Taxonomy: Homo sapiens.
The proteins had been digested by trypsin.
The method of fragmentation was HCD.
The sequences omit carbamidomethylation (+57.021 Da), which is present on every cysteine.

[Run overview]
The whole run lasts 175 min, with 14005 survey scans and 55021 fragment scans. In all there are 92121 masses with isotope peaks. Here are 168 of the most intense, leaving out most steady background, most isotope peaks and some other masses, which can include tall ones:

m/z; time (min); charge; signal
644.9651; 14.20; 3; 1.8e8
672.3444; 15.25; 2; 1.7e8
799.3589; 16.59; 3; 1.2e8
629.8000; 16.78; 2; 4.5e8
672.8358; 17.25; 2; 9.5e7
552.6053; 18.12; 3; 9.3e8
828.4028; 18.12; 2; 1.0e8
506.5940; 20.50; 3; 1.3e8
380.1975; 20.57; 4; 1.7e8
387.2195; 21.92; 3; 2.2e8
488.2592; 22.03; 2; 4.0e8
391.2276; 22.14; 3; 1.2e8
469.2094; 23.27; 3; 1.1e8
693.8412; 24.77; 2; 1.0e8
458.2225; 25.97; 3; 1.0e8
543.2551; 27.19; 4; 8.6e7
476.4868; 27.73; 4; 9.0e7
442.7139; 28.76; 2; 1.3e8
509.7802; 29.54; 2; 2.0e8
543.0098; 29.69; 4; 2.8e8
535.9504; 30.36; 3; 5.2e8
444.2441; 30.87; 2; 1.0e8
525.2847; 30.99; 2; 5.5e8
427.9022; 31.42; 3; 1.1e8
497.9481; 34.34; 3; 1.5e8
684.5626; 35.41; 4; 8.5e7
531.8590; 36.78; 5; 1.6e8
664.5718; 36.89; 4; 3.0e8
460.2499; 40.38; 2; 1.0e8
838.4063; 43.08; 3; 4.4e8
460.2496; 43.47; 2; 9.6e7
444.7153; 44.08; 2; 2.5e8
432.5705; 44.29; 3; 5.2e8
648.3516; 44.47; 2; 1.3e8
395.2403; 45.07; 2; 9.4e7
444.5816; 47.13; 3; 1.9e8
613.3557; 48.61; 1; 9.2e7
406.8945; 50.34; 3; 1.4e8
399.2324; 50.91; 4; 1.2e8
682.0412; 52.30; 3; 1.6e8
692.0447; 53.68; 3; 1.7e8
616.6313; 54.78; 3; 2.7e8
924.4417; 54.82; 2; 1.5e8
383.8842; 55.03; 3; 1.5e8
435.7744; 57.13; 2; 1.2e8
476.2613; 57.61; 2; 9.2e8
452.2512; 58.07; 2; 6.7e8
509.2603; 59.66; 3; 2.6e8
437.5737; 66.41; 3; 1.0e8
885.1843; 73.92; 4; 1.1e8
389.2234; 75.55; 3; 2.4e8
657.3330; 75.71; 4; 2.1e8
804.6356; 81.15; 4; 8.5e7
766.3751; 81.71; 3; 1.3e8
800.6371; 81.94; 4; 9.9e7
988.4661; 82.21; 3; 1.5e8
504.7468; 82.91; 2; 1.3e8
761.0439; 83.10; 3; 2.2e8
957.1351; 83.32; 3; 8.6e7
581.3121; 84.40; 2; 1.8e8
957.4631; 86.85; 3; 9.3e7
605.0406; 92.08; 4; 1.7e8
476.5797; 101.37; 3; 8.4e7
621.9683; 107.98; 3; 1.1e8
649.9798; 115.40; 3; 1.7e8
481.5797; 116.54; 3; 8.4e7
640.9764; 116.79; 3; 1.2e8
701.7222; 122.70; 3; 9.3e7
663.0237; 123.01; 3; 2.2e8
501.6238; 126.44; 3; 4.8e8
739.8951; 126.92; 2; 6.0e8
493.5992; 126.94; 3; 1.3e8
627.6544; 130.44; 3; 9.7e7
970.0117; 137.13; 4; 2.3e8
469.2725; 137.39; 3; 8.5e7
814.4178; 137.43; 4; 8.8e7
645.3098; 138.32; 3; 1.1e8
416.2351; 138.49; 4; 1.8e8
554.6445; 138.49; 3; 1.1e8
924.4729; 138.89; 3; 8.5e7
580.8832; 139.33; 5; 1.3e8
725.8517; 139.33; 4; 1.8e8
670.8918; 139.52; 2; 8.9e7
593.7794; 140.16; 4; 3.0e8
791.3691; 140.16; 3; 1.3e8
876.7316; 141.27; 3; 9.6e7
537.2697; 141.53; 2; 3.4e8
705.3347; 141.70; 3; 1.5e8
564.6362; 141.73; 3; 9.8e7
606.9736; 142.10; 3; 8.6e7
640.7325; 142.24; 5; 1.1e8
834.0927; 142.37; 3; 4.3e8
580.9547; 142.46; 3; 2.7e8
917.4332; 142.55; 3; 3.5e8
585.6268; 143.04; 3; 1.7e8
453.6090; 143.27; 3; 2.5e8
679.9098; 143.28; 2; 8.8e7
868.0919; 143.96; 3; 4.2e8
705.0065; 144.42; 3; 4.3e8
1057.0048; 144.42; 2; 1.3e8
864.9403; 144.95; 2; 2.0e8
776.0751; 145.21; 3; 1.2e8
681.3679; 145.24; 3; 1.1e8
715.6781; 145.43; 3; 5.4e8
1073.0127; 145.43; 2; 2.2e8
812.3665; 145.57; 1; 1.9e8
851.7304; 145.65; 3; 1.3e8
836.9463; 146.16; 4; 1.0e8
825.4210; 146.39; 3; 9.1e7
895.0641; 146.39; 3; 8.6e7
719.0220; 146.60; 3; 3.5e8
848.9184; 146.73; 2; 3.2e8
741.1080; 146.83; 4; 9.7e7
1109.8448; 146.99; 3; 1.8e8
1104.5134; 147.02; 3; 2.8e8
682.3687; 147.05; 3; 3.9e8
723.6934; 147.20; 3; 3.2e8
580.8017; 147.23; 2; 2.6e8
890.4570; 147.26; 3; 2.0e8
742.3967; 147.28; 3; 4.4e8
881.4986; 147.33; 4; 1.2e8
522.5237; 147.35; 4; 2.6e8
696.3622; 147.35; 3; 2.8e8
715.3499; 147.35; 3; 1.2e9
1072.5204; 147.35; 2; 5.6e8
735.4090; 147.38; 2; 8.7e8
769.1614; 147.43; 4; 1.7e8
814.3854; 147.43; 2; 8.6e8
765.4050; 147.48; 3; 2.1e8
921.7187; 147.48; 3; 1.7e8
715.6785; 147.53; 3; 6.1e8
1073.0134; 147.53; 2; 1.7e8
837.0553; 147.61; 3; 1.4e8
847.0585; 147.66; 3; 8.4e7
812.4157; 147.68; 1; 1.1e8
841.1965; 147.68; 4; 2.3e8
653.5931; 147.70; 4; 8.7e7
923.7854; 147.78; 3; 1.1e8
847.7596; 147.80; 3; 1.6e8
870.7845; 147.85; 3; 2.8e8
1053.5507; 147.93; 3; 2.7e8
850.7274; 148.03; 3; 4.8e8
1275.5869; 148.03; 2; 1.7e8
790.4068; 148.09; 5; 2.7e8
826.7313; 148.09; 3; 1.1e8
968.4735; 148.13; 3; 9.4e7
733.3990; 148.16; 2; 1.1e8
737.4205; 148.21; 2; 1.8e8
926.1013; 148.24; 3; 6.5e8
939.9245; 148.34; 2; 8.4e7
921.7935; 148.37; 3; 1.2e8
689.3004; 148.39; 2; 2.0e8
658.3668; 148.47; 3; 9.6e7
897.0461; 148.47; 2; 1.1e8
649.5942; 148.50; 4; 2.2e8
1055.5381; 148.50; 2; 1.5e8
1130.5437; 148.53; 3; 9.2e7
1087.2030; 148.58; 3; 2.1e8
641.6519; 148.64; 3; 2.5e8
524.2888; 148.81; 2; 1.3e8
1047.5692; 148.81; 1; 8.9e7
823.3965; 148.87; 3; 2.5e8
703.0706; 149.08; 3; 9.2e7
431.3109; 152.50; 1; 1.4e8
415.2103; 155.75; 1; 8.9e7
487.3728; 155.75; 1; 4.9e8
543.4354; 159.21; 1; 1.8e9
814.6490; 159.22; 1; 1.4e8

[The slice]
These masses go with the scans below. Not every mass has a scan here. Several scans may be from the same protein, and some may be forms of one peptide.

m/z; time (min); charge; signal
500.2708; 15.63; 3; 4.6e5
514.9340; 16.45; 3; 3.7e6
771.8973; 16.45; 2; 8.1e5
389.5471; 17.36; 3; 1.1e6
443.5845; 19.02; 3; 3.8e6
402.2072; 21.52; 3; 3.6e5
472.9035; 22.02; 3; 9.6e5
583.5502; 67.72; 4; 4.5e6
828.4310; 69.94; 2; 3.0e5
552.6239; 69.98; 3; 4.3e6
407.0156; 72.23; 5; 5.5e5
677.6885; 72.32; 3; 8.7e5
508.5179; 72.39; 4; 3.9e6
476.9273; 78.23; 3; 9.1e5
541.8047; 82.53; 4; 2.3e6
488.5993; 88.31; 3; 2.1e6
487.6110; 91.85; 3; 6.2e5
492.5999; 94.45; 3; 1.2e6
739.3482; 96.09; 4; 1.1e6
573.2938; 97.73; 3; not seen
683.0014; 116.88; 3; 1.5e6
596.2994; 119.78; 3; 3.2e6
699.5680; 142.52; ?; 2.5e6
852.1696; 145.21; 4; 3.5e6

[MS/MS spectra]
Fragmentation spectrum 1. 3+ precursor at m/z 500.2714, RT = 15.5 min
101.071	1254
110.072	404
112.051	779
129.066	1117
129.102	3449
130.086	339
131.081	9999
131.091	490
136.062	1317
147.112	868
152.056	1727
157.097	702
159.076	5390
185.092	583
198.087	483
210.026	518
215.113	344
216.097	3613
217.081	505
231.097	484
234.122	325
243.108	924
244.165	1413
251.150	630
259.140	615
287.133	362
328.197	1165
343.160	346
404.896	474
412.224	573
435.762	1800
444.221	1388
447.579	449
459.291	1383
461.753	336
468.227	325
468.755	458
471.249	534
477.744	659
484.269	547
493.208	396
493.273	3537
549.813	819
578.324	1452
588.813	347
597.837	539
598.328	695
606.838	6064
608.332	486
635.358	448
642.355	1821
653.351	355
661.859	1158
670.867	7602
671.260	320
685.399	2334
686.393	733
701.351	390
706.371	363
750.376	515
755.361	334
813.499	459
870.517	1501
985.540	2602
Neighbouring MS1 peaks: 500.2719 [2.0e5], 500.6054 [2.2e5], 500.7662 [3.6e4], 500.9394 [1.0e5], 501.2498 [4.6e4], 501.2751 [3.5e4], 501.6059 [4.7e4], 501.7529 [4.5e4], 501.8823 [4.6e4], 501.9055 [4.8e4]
Interpretation: SAGAGGIDGKPRTSPK [99%]
Protein: Mitochondrial 2-oxoglutarate/malate carrier protein (SLC25A11, Q02978)
Ion assignments:
101.07,int AG-CO
129.07,int AG
129.10,y(1)-H2O
130.09,y(1)-NH3
131.08,a(2)
147.11,y(1)
157.10,y(3)-H2O++
159.08,b(2)
185.09,int SP
198.09,b(3)-H2O
216.10,b(3)
243.11,int GAGG
244.17,y(2)
259.14,a(4)
287.13,b(4)
343.16,int GGID
435.76,y(8)++
447.58,y(14)+++
484.27,y(9)-H2O++
493.27,y(9)++
549.81,y(10)++
578.32,y(11)++
597.84,y(12)-H2O++
598.33,y(12)-NH3++
606.84,y(12)++
642.36,y(13)++
661.86,y(14)-H2O++
670.87,y(14)++
685.40,y(6)
813.50,y(7)
870.52,y(8)
985.54,y(9)

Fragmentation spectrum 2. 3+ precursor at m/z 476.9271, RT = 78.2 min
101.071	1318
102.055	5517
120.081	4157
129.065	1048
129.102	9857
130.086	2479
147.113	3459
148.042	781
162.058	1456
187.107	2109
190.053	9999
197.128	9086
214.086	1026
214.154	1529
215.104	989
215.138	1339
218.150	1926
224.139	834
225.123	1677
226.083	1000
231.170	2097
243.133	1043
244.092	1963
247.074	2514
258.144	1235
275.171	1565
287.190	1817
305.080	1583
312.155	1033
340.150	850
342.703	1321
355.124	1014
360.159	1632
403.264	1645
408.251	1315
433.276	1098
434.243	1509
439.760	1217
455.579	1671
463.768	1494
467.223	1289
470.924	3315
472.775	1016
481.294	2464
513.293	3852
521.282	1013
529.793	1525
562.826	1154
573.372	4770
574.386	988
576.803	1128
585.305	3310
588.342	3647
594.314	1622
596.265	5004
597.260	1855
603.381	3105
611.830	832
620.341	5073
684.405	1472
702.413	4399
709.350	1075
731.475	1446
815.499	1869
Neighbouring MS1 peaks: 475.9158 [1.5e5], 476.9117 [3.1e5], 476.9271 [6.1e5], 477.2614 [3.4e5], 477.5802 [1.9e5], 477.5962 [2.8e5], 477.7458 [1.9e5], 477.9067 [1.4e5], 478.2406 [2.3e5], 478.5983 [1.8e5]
Interpretation: QLENELEGLKQK [99%]
Protein: Serine/threonine-protein kinase MRCK alpha (CDC42BPA, Q5VT25)
Ion assignments:
101.07,a(1)
102.06,immonium E
129.10,y(1)-H2O
130.09,y(1)-NH3
147.11,y(1)
214.15,a(2)
224.14,b(2)-H2O
225.12,b(2)-NH3
258.14,y(2)-NH3
275.17,y(2)
287.19,y(5)++
342.70,y(6)-H2O++
403.26,y(3)
408.25,y(7)++
434.24,y(11)+++
463.77,y(8)-H2O++
467.22,b(4)-H2O
470.92,precursor-H2O+++
472.78,y(8)++
521.28,y(9)-NH3++
529.79,y(9)++
573.37,y(5)
585.31,y(10)-H2O++
594.31,y(10)++
596.27,b(5)-H2O
597.26,b(5)-NH3
684.41,y(6)-H2O
702.41,y(6)
709.35,b(6)-H2O
815.50,y(7)

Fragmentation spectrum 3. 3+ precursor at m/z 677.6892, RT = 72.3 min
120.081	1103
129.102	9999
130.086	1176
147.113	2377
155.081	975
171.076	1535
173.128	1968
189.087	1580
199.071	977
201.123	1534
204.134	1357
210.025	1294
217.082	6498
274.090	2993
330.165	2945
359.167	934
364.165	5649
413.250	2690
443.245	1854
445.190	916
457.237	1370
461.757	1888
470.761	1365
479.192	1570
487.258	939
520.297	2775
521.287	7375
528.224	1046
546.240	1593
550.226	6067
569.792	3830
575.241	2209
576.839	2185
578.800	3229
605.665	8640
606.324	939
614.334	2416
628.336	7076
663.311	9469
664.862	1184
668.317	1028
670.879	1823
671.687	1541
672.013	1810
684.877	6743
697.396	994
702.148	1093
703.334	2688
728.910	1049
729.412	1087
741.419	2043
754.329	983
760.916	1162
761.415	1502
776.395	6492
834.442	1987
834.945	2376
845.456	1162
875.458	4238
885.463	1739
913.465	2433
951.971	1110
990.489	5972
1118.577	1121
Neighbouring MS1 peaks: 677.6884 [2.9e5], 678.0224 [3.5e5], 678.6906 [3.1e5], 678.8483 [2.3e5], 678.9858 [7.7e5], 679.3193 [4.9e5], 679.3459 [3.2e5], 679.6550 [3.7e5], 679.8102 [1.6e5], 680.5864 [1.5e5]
Interpretation: TDSRDKPLKDVIIADCGK [99%]
Protein: Peptidyl-prolyl cis-trans isomerase B (PPIB, P23284)
Ion assignments:
129.10,y(1)-H2O
130.09,y(1)-NH3
147.11,y(1)
189.09,a(2)
199.07,b(2)-H2O
204.13,y(2)
217.08,b(2)
359.17,int DSR
364.17,y(3)
457.24,b(8)++
479.19,y(4)
487.26,int SRDK
521.29,b(9)++
550.23,y(5)
569.79,b(10)-H2O++
575.24,b(5)
578.80,b(10)++
605.67,y(16)+++
628.34,b(11)++
663.31,y(6)
664.86,y(12)++
671.69,precursor-H2O+++
672.01,precursor-NH3+++
684.88,b(12)++
703.33,b(6)
728.91,y(13)++
729.41,y(13)++ M+1
741.42,b(13)++
776.40,y(7)
834.44,b(15)++
834.95,b(15)++ M+1
875.46,y(8)
913.47,b(8)
990.49,y(9)
1118.58,y(10)

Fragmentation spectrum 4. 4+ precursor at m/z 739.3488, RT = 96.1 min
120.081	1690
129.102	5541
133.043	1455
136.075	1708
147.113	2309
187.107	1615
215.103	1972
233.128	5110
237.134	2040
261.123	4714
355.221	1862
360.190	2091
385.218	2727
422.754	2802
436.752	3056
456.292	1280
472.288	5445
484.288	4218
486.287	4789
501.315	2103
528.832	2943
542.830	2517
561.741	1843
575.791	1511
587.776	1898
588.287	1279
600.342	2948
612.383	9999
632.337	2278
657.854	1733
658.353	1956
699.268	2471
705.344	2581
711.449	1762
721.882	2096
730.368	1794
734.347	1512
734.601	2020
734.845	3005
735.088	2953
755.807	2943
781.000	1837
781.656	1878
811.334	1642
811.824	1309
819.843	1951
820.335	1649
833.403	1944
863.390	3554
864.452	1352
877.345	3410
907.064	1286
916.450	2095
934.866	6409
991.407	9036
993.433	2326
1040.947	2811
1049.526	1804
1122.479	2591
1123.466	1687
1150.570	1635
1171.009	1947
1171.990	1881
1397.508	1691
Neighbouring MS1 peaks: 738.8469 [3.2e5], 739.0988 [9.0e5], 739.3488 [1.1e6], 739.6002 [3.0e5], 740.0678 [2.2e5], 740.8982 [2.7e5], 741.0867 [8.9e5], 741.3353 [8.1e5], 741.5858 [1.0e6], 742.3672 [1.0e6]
Interpretation: RVEVKPYVLDDQLCDECQGARCGGK at M+2 [99%]
Protein: Cytoplasmic polyadenylation element-binding protein 4 (CPEB4, Q17RY0)
Ion assignments:
120.08,b(2)-NH3++
129.10,y(1)-H2O
133.04,immonium C(cam)
136.08,immonium Y
147.11,y(1)
187.11,y(2)-NH3
233.13,int PY-CO
261.12,int PY
355.22,b(6)++
360.19,int PYV
385.22,b(3)
436.75,b(7)++
456.29,a(4)
484.29,b(4)
486.29,b(8)++
542.83,b(9)++
561.74,y(10)++
600.34,b(10)++
612.38,b(5)
657.85,b(11)++
658.35,b(11)++ M+1
699.27,y(12)++
705.34,y(7)
721.88,b(12)++
734.35,precursor-H2O++++
734.60,precursor-NH3++++
734.85,precursor-NH3++++ M+1
755.81,y(13)++
781.00,y(20)+++
811.33,y(14)-NH3++
819.84,y(14)++
833.40,y(8)
877.35,y(15)++
934.87,y(16)++
991.41,y(17)++
993.43,y(9)
1040.95,y(18)++
1122.48,y(10)
1171.01,y(20)++

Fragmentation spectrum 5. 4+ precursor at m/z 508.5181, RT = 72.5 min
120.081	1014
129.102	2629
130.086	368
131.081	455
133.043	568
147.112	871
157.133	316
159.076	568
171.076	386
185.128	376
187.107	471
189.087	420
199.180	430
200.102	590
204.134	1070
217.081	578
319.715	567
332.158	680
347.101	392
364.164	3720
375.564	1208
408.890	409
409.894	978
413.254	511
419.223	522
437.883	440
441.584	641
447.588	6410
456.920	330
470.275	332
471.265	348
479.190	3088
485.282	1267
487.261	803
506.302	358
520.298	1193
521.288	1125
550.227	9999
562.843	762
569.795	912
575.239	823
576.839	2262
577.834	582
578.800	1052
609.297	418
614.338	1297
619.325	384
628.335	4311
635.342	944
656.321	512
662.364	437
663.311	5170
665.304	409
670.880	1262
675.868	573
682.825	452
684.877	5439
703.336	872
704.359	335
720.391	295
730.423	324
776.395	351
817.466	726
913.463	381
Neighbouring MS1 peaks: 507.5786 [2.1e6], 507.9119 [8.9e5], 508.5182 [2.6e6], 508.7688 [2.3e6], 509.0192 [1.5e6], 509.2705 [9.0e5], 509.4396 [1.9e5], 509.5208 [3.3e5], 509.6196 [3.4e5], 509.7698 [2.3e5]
The same neutral mass as scan 3, in a different charge state and at about the same time. Shared peaks include scan 3's b(12)++, y(1), y(2), y(3), y(4), y(5), y(6) and y(7).
Interpretation: TDSRDKPLKDVIIADCGK [99%]
Protein: Peptidyl-prolyl cis-trans isomerase B (PPIB, P23284)
Ion assignments:
129.10,y(1)-H2O
130.09,y(1)-NH3
133.04,immonium C(cam)
147.11,y(1)
157.13,int IA-CO
185.13,int IA
187.11,y(2)-NH3
189.09,a(2)
204.13,y(2)
217.08,b(2)
332.16,y(6)++
347.10,int ADC
364.16,y(3)
419.22,b(11)+++
456.92,b(12)+++
479.19,y(4)
487.26,int SRDK
521.29,b(9)++
550.23,y(5)
569.80,b(10)-H2O++
575.24,b(5)
578.80,b(10)++
619.33,b(11)-H2O++
628.34,b(11)++
663.31,y(6)
675.87,b(12)-H2O++
684.88,b(12)++
703.34,b(6)
776.40,y(7)
913.46,b(8)

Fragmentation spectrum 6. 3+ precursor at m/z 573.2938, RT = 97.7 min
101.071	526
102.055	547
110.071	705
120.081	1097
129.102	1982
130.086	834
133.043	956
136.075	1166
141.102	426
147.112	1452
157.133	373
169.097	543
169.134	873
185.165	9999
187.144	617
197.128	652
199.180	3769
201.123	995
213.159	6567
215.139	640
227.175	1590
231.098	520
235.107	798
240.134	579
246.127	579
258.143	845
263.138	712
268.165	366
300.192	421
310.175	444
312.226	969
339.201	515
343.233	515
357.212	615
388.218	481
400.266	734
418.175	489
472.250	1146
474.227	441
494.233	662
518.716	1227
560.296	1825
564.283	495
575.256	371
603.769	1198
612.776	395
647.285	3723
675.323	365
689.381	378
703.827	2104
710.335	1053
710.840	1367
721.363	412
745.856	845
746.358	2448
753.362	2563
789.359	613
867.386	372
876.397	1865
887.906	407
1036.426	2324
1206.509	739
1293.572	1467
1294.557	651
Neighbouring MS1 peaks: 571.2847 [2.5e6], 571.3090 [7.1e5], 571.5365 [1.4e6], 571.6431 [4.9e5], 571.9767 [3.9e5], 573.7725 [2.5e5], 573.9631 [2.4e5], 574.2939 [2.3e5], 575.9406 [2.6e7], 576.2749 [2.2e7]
Interpretation: VIVLSGLCSNDCPRK [99%]
Protein: T-cell immunomodulatory protein (ITFG1, Q8TB96)
Ion assignments:
129.10,y(1)-H2O
130.09,y(1)-NH3
133.04,immonium C(cam)
147.11,y(1)
185.17,a(2)
201.12,int LS
213.16,b(2)
240.13,int LSG-H2O
258.14,int LSG
300.19,int VLS
312.23,b(3)
357.21,int VLSG
400.27,y(3)
418.18,int SGLC
518.72,y(8)++
560.30,y(4)
575.26,y(9)++
603.77,y(10)++
647.29,y(11)++
675.32,y(5)
703.83,y(12)++
753.36,y(13)++
789.36,y(6)
876.40,y(7)
1036.43,y(8)
1293.57,y(11)

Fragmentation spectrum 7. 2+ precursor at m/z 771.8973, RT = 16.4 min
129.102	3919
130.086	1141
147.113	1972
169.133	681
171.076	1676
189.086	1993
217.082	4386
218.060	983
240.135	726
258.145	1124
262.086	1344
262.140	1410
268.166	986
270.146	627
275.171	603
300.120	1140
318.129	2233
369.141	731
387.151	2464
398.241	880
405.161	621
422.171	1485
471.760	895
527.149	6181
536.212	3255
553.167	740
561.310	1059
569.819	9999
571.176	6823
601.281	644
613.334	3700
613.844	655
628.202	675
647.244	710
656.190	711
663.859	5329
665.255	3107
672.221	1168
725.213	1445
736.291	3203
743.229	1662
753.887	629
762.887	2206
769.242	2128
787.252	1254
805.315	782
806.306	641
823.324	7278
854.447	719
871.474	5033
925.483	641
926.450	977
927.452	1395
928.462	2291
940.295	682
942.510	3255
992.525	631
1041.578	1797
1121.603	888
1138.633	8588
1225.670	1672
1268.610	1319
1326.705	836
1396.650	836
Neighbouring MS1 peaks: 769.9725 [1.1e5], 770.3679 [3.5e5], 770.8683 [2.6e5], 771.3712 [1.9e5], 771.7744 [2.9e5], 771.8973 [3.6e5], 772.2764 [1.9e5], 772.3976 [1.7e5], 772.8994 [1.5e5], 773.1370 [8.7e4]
Interpretation: SETSPVAPRAGSQQK [99%]
Protein: Rap guanine nucleotide exchange factor 2 (RAPGEF2, Q9Y4G8)
Ion assignments:
129.10,y(1)-H2O
130.09,y(1)-NH3
147.11,y(1)
189.09,a(2)
217.08,b(2)
258.15,y(2)-NH3
268.17,int PVA
275.17,y(2)
300.12,b(3)-H2O
318.13,b(3)
387.15,b(4)-H2O
405.16,b(4)
471.76,y(9)++
561.31,y(11)-NH3++
569.82,y(11)++
601.28,b(6)
613.33,y(12)++
663.86,y(13)++
762.89,precursor-H2O++
854.45,y(8)-NH3
871.47,y(8)
942.51,y(9)
1041.58,y(10)
1121.60,y(11)-NH3
1138.63,y(11)
1225.67,y(12)
1268.61,b(13)
1326.71,y(13)

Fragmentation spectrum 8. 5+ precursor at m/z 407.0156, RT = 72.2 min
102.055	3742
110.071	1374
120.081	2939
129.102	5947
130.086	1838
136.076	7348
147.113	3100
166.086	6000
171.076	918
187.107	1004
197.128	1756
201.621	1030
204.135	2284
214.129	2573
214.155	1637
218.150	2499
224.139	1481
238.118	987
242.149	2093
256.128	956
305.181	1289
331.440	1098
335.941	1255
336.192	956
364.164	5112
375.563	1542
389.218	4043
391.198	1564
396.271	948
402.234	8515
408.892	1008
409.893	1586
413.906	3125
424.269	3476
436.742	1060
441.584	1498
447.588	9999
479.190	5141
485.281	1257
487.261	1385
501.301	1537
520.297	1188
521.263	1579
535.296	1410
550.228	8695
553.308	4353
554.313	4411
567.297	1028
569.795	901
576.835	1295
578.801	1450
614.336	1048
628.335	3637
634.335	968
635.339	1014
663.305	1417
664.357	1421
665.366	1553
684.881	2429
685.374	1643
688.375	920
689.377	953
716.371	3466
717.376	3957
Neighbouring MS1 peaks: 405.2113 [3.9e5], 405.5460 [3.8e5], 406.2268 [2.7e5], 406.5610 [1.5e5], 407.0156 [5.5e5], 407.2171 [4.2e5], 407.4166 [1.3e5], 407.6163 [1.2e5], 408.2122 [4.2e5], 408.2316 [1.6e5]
Same neutral mass as scan 5, in a different charge state and at about the same time. Shared peaks include scan 5's b(10)++, b(11)++, b(12)++, y(1), y(2), y(3), y(4) and y(5).
Interpretation: TDSRDKPLKDVIIADCGK [90%]
Protein: Peptidyl-prolyl cis-trans isomerase B (PPIB, P23284)
Ion assignments:
129.10,y(1)-H2O
130.09,y(1)-NH3
147.11,y(1)
187.11,y(2)-NH3
204.14,y(2)
364.16,y(3)
479.19,y(4)
487.26,int SRDK
550.23,y(5)
569.80,b(10)-H2O++
578.80,b(10)++
628.34,b(11)++
684.88,b(12)++

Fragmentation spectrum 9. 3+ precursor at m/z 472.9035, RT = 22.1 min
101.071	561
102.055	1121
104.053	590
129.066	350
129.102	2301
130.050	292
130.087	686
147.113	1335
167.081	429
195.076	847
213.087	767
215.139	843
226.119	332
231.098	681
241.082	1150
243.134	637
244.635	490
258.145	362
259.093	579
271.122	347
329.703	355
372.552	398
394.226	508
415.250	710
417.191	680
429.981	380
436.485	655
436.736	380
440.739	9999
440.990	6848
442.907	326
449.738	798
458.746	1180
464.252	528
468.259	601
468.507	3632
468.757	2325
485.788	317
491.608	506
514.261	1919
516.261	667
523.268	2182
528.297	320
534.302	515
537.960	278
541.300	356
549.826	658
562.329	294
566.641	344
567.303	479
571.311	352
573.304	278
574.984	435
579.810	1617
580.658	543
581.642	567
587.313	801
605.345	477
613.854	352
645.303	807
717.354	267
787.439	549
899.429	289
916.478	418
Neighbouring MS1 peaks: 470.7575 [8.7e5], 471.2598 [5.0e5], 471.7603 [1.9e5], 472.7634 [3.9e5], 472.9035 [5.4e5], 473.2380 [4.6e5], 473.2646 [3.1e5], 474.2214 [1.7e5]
Interpretation: EELEEEQRVQK [99%]
Protein: Matrix-remodeling-associated protein 7 (MXRA7, P84157)
Ion assignments:
101.07,immonium Q
102.06,a(1)
129.10,y(1)-H2O
130.09,y(1)-NH3
147.11,y(1)
231.10,a(2)
241.08,b(2)-H2O
258.15,y(2)-NH3
259.09,b(2)
329.70,y(5)++
394.23,y(6)++
449.74,y(7)-H2O++
458.75,y(7)++
514.26,y(8)-H2O++
523.27,y(8)++
579.81,y(9)++
787.44,y(6)
916.48,y(7)

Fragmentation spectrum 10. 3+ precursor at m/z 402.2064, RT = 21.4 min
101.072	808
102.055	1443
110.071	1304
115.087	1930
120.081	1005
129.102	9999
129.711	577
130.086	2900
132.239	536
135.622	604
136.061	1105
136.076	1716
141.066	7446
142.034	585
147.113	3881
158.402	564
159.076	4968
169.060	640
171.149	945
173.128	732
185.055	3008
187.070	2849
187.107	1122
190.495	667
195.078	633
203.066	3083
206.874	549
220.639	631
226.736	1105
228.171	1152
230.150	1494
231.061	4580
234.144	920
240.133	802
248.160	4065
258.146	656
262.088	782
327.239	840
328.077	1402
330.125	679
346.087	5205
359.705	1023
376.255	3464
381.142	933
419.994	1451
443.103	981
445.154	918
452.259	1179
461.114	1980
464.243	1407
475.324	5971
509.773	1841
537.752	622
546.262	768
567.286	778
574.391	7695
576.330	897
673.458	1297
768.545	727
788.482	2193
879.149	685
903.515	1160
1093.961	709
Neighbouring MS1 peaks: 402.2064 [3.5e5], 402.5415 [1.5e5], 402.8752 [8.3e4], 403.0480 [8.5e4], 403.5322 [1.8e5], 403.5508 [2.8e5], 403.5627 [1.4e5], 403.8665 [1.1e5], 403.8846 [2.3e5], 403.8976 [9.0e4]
Interpretation: ADDDDVVVKTK [99%]
Protein: Talin-2 (TLN2, Q9Y4G6)
Ion assignments:
129.10,y(1)-H2O
130.09,y(1)-NH3
147.11,y(1)
159.08,a(2)
169.06,b(2)-H2O
187.07,b(2)
230.15,y(2)-H2O
248.16,y(2)
327.24,int VVK
346.09,int DDD
376.26,y(3)
445.15,int DDDV
452.26,y(8)++
461.11,int DDDD
475.32,y(4)
509.77,y(9)++
567.29,y(10)++
574.39,y(5)
673.46,y(6)
788.48,y(7)
903.52,y(8)

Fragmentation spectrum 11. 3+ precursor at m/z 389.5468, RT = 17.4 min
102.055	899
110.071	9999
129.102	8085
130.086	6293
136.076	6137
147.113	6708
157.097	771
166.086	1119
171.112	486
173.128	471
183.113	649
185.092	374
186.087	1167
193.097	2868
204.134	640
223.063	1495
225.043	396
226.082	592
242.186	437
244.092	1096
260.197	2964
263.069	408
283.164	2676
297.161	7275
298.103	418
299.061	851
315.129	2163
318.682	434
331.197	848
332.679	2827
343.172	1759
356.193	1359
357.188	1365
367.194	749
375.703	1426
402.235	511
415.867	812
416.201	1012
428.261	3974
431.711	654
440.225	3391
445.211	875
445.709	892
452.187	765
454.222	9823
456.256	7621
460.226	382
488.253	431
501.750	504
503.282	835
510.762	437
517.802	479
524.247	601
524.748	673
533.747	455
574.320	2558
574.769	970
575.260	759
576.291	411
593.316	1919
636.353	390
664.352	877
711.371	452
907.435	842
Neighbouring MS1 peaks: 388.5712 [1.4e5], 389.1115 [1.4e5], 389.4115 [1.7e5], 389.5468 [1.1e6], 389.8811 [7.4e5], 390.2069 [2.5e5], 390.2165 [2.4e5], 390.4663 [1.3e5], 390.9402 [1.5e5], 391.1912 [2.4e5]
Interpretation: REGIHANEIK [99%]
Protein: Serine/threonine-protein kinase MRCK alpha (CDC42BPA, Q5VT25)
Ion assignments:
102.06,immonium E
110.07,immonium H
129.10,y(1)-H2O
130.09,y(1)-NH3
147.11,y(1)
171.11,int GI
186.09,int AN
226.08,int NE-H2O
242.19,y(2)-H2O
244.09,int NE
260.20,y(2)
297.16,b(5)++
315.13,int ANE
332.68,b(6)++
343.17,b(3)
356.19,y(6)++
428.26,a(4)
445.71,b(8)-NH3++
452.19,int HANE
454.22,b(8)++
456.26,b(4)
503.28,y(4)
510.76,b(9)++
574.32,y(5)
576.29,b(5)-NH3
593.32,b(5)
636.35,a(6)
664.35,b(6)
711.37,y(6)
907.44,b(8)

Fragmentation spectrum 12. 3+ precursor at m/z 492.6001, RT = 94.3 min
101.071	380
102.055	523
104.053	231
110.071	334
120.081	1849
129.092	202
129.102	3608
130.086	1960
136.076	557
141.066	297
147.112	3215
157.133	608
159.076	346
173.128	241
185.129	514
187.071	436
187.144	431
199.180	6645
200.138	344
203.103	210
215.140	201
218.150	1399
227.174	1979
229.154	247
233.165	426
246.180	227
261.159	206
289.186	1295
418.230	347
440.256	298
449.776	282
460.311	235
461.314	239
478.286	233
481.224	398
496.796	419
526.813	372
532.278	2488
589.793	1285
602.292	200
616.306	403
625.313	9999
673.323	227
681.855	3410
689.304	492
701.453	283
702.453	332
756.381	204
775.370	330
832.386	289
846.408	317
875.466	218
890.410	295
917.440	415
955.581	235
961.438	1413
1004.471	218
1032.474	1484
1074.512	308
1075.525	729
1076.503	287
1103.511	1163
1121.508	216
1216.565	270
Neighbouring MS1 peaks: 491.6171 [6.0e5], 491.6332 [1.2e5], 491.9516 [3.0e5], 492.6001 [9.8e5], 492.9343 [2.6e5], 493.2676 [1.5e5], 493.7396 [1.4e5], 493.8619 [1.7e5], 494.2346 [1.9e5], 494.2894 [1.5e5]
Interpretation: LLADSTARMVEAAK [99%]
Protein: Talin-2 (TLN2, Q9Y4G6)
Ion assignments:
102.06,immonium E
104.05,immonium M
129.10,y(1)-H2O
130.09,y(1)-NH3
147.11,y(1)
157.13,int LA-CO
159.08,int AD-CO
185.13,int LA
187.07,int AD
199.18,a(2)
200.14,y(2)-H2O
218.15,y(2)
227.17,b(2)
289.19,y(3)
418.23,y(4)
532.28,y(10)++
589.79,y(11)++
616.31,y(12)-H2O++
625.31,y(12)++
681.86,y(13)++
875.47,y(8)

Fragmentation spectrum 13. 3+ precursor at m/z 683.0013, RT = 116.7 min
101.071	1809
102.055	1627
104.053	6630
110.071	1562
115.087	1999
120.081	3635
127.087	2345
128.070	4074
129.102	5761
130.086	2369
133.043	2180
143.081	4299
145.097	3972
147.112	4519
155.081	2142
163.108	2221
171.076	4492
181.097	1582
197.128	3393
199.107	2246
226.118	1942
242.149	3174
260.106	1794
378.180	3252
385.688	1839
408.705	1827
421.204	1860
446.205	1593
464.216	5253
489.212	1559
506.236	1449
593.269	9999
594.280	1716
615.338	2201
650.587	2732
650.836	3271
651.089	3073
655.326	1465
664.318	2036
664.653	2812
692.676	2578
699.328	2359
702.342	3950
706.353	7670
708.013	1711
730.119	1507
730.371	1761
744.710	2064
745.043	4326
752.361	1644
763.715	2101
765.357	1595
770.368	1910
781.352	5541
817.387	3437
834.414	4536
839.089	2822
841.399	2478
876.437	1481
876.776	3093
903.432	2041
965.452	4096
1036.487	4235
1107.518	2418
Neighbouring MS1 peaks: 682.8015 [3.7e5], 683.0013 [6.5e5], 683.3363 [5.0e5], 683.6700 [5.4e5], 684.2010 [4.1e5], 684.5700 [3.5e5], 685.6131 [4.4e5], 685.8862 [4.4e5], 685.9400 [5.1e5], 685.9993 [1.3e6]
Interpretation: AAVPTVSDQAAAMQLSQCAK [99%]
Protein: Talin-2 (TLN2, Q9Y4G6)
Ion assignments:
101.07,immonium Q
104.05,immonium M
115.09,a(2)
129.10,y(1)-H2O
130.09,y(1)-NH3
133.04,immonium C(cam)
143.08,b(2)
147.11,y(1)
242.15,b(3)
378.18,y(3)
408.71,y(7)-H2O++
489.21,y(4)-NH3
506.24,y(4)
593.27,y(5)
706.35,y(6)
817.39,y(7)-NH3
834.41,y(7)
903.43,y(17)++
965.45,y(8)
1036.49,y(9)
1107.52,y(10)

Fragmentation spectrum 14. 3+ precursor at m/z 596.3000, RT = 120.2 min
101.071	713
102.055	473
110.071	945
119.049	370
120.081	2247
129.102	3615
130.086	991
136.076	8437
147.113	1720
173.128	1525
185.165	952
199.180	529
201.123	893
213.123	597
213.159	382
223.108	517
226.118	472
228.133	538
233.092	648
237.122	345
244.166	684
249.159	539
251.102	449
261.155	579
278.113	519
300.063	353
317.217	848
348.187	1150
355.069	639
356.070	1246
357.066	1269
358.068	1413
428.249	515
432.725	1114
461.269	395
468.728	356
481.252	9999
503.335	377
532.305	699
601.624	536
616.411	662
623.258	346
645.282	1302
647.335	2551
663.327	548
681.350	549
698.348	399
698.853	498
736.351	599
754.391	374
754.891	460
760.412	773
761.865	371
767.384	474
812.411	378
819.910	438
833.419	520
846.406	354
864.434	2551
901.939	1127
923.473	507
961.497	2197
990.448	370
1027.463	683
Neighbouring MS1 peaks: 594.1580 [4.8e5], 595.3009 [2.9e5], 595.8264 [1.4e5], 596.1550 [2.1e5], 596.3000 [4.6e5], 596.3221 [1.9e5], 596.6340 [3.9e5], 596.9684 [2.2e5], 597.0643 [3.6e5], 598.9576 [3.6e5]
Interpretation: YSDKELQYIDAISNK [99%]
Protein: BAR/IMD domain-containing adapter protein 2 (BAIAP2, Q9UQB8)
Ion assignments:
101.07,immonium Q
102.06,immonium E
129.10,y(1)-H2O
130.09,y(1)-NH3
136.08,immonium Y
147.11,y(1)
223.11,a(2)
233.09,b(2)-H2O
251.10,b(2)
261.16,y(2)
348.19,y(3)
461.27,y(4)
532.31,y(5)
623.26,b(5)
647.34,y(6)
736.35,b(6)
760.41,y(7)
812.41,y(14)++
846.41,b(7)-H2O
923.47,y(8)
1027.46,b(8)

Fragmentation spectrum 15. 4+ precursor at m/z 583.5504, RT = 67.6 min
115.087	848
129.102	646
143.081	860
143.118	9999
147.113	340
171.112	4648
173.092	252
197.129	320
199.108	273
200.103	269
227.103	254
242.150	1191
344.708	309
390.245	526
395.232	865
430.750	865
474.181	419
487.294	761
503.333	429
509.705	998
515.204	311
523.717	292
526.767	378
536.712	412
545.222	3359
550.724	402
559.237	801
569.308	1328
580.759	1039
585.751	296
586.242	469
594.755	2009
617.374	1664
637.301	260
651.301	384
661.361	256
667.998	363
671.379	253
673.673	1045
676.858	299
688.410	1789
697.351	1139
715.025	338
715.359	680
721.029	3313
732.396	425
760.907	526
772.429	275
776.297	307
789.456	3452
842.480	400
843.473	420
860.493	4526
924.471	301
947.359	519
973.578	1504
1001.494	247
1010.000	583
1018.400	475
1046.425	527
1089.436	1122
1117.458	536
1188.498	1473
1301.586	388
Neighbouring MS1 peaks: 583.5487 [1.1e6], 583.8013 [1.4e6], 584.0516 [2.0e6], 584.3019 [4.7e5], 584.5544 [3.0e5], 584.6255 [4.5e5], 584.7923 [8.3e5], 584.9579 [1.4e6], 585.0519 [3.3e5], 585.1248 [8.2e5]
Interpretation: AVAAGNSCRQEDVIATANLSRK [99%]
Protein: Talin-2 (TLN2, Q9Y4G6)
Ion assignments:
115.09,int AA-CO
129.10,y(1)-H2O
143.08,int AA
143.12,a(2)
147.11,y(1)
171.11,b(2)
173.09,int AT
200.10,int AAG
242.15,b(3)
344.71,y(6)++
390.25,y(3)
395.23,y(7)++
430.75,y(8)++
487.29,y(9)++
503.33,y(4)
617.37,y(5)
671.38,y(6)-NH3
673.67,y(18)+++
688.41,y(6)
697.35,y(19)+++
721.03,y(20)+++
772.43,y(7)-NH3
789.46,y(7)
842.48,y(8)-H2O
843.47,y(8)-NH3
860.49,y(8)
924.47,y(16)++
973.58,y(9)
1001.49,y(18)-NH3++
1010.00,y(18)++

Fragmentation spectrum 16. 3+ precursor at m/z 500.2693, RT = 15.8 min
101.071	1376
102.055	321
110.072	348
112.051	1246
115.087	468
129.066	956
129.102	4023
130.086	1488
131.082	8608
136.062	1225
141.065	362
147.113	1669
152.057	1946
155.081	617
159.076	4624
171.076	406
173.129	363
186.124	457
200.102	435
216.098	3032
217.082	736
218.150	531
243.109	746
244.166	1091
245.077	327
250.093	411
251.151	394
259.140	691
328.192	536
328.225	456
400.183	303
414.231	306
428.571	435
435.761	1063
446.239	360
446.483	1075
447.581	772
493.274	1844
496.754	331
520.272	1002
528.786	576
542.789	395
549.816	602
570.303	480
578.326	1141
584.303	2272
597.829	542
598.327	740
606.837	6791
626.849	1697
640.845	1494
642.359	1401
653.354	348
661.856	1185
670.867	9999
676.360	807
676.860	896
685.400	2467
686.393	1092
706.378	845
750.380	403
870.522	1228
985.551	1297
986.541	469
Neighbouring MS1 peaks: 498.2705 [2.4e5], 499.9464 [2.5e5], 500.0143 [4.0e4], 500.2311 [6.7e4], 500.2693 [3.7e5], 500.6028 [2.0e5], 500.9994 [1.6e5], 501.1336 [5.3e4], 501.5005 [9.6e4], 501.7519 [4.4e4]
Same precursor as scan 1 and at about the same time. The peaks in common include that scan's y(9), y(9)++, y(10)++, y(11)++, y(12)++, y(13)++, y(14)++ and y(14)+++.
Interpretation: SAGAGGIDGKPRTSPK [99%]
Protein: Mitochondrial 2-oxoglutarate/malate carrier protein (SLC25A11, Q02978)
Ion assignments:
101.07,int AG-CO
129.07,int AG
129.10,y(1)-H2O
130.09,y(1)-NH3
131.08,a(2)
141.07,b(2)-H2O
147.11,y(1)
159.08,b(2)
186.12,int GK
200.10,int AGA
216.10,b(3)
243.11,int GAGG
244.17,y(2)
414.23,y(4)-H2O
428.57,y(13)+++
435.76,y(8)++
447.58,y(14)+++
493.27,y(9)++
549.82,y(10)++
578.33,y(11)++
597.83,y(12)-H2O++
598.33,y(12)-NH3++
606.84,y(12)++
642.36,y(13)++
661.86,y(14)-H2O++
670.87,y(14)++
685.40,y(6)
870.52,y(8)
985.55,y(9)

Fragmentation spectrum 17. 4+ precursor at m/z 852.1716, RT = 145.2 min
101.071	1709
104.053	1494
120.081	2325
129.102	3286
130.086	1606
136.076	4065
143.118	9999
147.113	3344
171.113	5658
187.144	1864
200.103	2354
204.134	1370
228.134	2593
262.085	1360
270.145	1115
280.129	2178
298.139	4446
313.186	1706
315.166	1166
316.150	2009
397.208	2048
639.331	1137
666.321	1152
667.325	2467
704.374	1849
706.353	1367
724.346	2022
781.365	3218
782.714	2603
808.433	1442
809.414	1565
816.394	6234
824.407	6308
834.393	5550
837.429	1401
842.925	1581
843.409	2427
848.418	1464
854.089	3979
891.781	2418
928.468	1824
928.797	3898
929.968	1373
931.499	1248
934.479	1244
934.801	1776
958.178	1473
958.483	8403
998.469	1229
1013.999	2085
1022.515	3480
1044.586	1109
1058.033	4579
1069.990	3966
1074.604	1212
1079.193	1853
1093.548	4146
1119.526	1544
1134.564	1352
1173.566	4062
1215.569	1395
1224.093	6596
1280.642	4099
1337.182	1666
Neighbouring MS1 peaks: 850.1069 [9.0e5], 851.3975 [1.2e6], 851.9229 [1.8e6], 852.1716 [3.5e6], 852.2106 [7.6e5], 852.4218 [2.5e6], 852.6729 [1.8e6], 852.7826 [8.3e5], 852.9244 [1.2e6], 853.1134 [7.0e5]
Interpretation: AVGSSMAQLLTCAAQGNEHYTGVAARETAQALK at M+1 [90%]
Protein: Talin-2 (TLN2, Q9Y4G6)
Ion assignments:
101.07,immonium Q
104.05,immonium M
129.10,y(1)-H2O
130.09,y(1)-NH3
136.08,immonium Y
143.12,a(2)
147.11,y(1)
171.11,b(2)
200.10,int AQ
228.13,b(3)
262.09,int TC
313.19,int AQL
315.17,b(4)
639.33,y(18)+++
782.71,y(22)+++
808.43,y(15)++
816.39,y(23)+++
854.09,y(24)+++
891.78,y(25)+++
929.97,y(17)++
934.48,y(26)+++
958.48,y(18)++
1014.00,y(19)-NH3++
1022.52,y(19)++
1058.03,y(20)++
1093.55,y(21)++
1173.57,y(22)++
1215.57,y(23)-NH3++
1224.09,y(23)++
1280.64,y(24)++
1337.18,y(25)++

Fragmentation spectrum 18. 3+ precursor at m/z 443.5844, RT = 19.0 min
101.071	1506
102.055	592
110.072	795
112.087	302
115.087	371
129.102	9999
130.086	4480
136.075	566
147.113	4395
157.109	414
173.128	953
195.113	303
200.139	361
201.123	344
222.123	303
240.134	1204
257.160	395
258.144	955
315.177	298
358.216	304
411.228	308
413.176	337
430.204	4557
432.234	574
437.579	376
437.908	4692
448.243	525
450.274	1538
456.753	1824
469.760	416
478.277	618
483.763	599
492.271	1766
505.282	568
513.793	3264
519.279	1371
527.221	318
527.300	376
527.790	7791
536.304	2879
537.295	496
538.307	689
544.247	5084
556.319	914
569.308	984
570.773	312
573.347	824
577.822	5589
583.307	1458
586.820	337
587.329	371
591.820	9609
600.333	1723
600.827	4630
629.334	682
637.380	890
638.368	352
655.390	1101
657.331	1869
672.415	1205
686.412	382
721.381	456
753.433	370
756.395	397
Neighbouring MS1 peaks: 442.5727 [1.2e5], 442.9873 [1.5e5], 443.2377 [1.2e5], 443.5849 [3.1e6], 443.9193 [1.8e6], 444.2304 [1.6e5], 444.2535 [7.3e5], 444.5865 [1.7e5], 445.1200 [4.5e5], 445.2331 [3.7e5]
Interpretation: RASDNLVRAAQK [99%]
Protein: Talin-2 (TLN2, Q9Y4G6)
Ion assignments:
101.07,immonium Q
112.09,immonium R-NH3
129.10,y(1)-H2O
130.09,y(1)-NH3
147.11,y(1)
257.16,y(2)-H2O
258.14,y(2)-NH3
315.18,b(3)
413.18,b(4)-NH3
430.20,b(4)
437.58,precursor-H2O+++
437.91,precursor-NH3+++
448.24,b(8)-NH3++
450.27,y(8)++
456.75,b(8)++
483.76,b(9)-NH3++
492.27,b(9)++
519.28,b(10)-NH3++
527.22,b(5)-NH3
527.79,b(10)++
544.25,b(5)
556.32,y(5)-NH3
573.35,y(5)
577.82,y(11)-H2O++
583.31,b(11)-NH3++
586.82,y(11)++
591.82,b(11)++
629.33,a(6)
655.39,y(6)-NH3
657.33,b(6)
672.42,y(6)
756.40,b(7)

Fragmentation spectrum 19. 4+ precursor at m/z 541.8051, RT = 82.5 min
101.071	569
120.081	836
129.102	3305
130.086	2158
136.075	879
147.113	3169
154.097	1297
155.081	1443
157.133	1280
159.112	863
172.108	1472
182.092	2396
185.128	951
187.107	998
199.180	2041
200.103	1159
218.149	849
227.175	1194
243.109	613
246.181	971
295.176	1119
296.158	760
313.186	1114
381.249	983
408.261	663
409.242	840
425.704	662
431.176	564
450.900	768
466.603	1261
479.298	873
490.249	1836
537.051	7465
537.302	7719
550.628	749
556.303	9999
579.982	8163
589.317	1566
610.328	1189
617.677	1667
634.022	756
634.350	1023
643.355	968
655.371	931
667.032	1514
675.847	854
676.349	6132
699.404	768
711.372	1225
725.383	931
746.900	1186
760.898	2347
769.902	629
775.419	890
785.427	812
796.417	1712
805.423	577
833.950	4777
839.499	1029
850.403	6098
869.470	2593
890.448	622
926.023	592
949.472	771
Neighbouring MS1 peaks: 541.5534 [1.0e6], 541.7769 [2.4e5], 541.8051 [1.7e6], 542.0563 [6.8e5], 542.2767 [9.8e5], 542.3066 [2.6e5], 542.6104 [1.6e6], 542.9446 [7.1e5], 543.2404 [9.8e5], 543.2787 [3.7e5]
Interpretation: QALIAPGDAERQQRLAQVAK at M+1 [90%]
Protein: Talin-2 (TLN2, Q9Y4G6)
Ion assignments:
101.07,a(1)
129.10,y(1)-H2O
130.09,y(1)-NH3
147.11,y(1)
155.08,int PG
157.13,int AL-CO
159.11,y(3)++
172.11,a(2)
182.09,b(2)-H2O
185.13,int AL
199.18,int LI-CO
200.10,b(2)
218.15,y(2)
227.18,int LI
295.18,b(3)-H2O
296.16,b(3)-NH3
313.19,b(3)
408.26,b(4)-H2O
409.24,b(4)-NH3
466.60,y(12)+++
479.30,b(5)-H2O
537.05,precursor-H2O++++
537.30,precursor-NH3++++
556.30,y(15)+++
579.98,y(16)+++
617.68,y(17)+++
634.35,b(7)-NH3
655.37,y(18)+++
699.40,y(12)++
785.43,y(14)++
833.95,y(15)++
869.47,y(16)++

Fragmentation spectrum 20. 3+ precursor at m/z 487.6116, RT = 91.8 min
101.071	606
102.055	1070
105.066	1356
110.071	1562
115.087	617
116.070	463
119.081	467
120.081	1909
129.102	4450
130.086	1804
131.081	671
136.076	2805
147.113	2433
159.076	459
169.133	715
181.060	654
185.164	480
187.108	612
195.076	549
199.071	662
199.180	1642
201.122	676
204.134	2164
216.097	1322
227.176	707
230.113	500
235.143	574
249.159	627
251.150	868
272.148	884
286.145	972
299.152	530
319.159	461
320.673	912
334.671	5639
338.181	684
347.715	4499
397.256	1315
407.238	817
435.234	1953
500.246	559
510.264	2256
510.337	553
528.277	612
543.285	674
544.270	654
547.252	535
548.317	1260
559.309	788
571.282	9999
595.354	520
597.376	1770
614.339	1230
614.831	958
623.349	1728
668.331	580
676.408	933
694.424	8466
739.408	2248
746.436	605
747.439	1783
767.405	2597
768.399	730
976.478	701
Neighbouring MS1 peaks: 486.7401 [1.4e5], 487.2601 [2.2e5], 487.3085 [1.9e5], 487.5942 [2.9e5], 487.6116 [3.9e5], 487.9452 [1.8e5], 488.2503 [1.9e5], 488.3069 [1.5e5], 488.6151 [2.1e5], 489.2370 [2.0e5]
Interpretation: DVREAPVPSLHLK [99%]
Protein: Adipose-secreted signaling protein (ADISSP, Q9GZN8)
Ion assignments:
102.06,immonium E
110.07,immonium H
129.10,y(1)-H2O
130.09,y(1)-NH3
147.11,y(1)
187.11,a(2)
201.12,int SL
251.15,int LH
286.15,b(5)++
334.67,b(6)++
338.18,int SLH
347.72,y(6)++
397.26,y(3)
435.23,int PSLH
500.25,b(4)
510.34,y(4)
543.29,a(5)
548.32,int PSLHL
571.28,b(5)
597.38,y(5)
668.33,b(6)
676.41,y(6)-H2O
694.42,y(6)
739.41,a(7)
767.41,b(7)

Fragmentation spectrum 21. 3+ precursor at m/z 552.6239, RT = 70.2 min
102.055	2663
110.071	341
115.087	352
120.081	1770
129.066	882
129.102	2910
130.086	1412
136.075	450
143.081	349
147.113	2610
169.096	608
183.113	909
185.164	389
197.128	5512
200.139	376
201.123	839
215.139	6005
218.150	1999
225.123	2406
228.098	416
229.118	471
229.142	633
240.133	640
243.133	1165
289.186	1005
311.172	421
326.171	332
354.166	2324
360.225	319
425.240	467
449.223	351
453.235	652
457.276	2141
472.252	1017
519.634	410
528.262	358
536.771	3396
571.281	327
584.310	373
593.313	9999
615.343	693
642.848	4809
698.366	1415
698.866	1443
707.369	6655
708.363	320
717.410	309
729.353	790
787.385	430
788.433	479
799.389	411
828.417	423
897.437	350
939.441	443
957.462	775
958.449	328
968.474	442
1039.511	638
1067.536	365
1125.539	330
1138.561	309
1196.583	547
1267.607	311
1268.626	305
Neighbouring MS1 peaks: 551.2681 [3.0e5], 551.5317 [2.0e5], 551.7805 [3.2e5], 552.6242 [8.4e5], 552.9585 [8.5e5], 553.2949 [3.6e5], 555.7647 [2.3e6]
Interpretation: ELEISVGKSVSHENK [90%]
Protein: Histone acetyltransferase KAT6A (KAT6A, Q92794)
Ion assignments:
102.06,a(1)
110.07,immonium H
129.10,y(1)-H2O
130.09,y(1)-NH3
147.11,y(1)
183.11,int IS-H2O
201.12,int IS
215.14,a(2)
225.12,b(2)-H2O
243.13,b(2)
354.17,b(3)-H2O
642.85,y(12)++
707.37,y(13)++
968.47,y(9)-NH3
1067.54,y(10)-NH3

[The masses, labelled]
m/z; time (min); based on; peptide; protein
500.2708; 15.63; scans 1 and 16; SAGAGGIDGKPRTSPK; SLC25A11
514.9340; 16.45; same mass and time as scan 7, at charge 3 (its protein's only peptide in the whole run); SETSPVAPRAGSQQK; RAPGEF2 (rests on one peptide)
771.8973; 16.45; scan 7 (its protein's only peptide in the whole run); SETSPVAPRAGSQQK; RAPGEF2 (rests on one peptide)
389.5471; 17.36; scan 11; REGIHANEIK; CDC42BPA
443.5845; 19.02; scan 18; RASDNLVRAAQK; TLN2
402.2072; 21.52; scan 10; ADDDDVVVKTK; TLN2
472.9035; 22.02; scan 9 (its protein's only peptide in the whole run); EELEEEQRVQK; MXRA7 (rests on one peptide)
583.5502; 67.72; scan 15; AVAAGNSCRQEDVIATANLSRK; TLN2
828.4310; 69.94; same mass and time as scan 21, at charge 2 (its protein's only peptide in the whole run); ELEISVGKSVSHENK; KAT6A (rests on one peptide)
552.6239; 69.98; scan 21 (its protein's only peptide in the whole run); ELEISVGKSVSHENK; KAT6A (rests on one peptide)
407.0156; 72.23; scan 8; TDSRDKPLKDVIIADCGK; PPIB
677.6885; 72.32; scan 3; TDSRDKPLKDVIIADCGK; PPIB
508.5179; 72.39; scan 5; TDSRDKPLKDVIIADCGK; PPIB
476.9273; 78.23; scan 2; QLENELEGLKQK; CDC42BPA
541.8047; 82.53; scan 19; QALIAPGDAERQQRLAQVAK at M+1; TLN2
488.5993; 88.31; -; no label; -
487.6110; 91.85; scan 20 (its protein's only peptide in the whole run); DVREAPVPSLHLK; ADISSP (rests on one peptide)
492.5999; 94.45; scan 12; LLADSTARMVEAAK; TLN2
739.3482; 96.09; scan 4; RVEVKPYVLDDQLCDECQGARCGGK at M+2; CPEB4
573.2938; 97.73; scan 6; VIVLSGLCSNDCPRK; ITFG1
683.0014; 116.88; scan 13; AAVPTVSDQAAAMQLSQCAK; TLN2
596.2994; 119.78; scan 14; YSDKELQYIDAISNK; BAIAP2
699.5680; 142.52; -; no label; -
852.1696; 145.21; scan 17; AVGSSMAQLLTCAAQGNEHYTGVAARETAQALK at M+1; TLN2

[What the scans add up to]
- Scans 2 and 11: 2 peptides of Serine/threonine-protein kinase MRCK alpha (CDC42BPA, Q5VT25). These scans cover residues 658-669 and 707-716 of its 1732 residues.
- Scans 10, 12, 13, 15, 17, 18 and 19: 7 peptides of Talin-2 (TLN2, Q9Y4G6). These scans cover residues 865-878, 1008-1027, 1099-1131, 1173-1192, 2190-2211, 2466-2477 and 2483-2493 of its 2542 residues.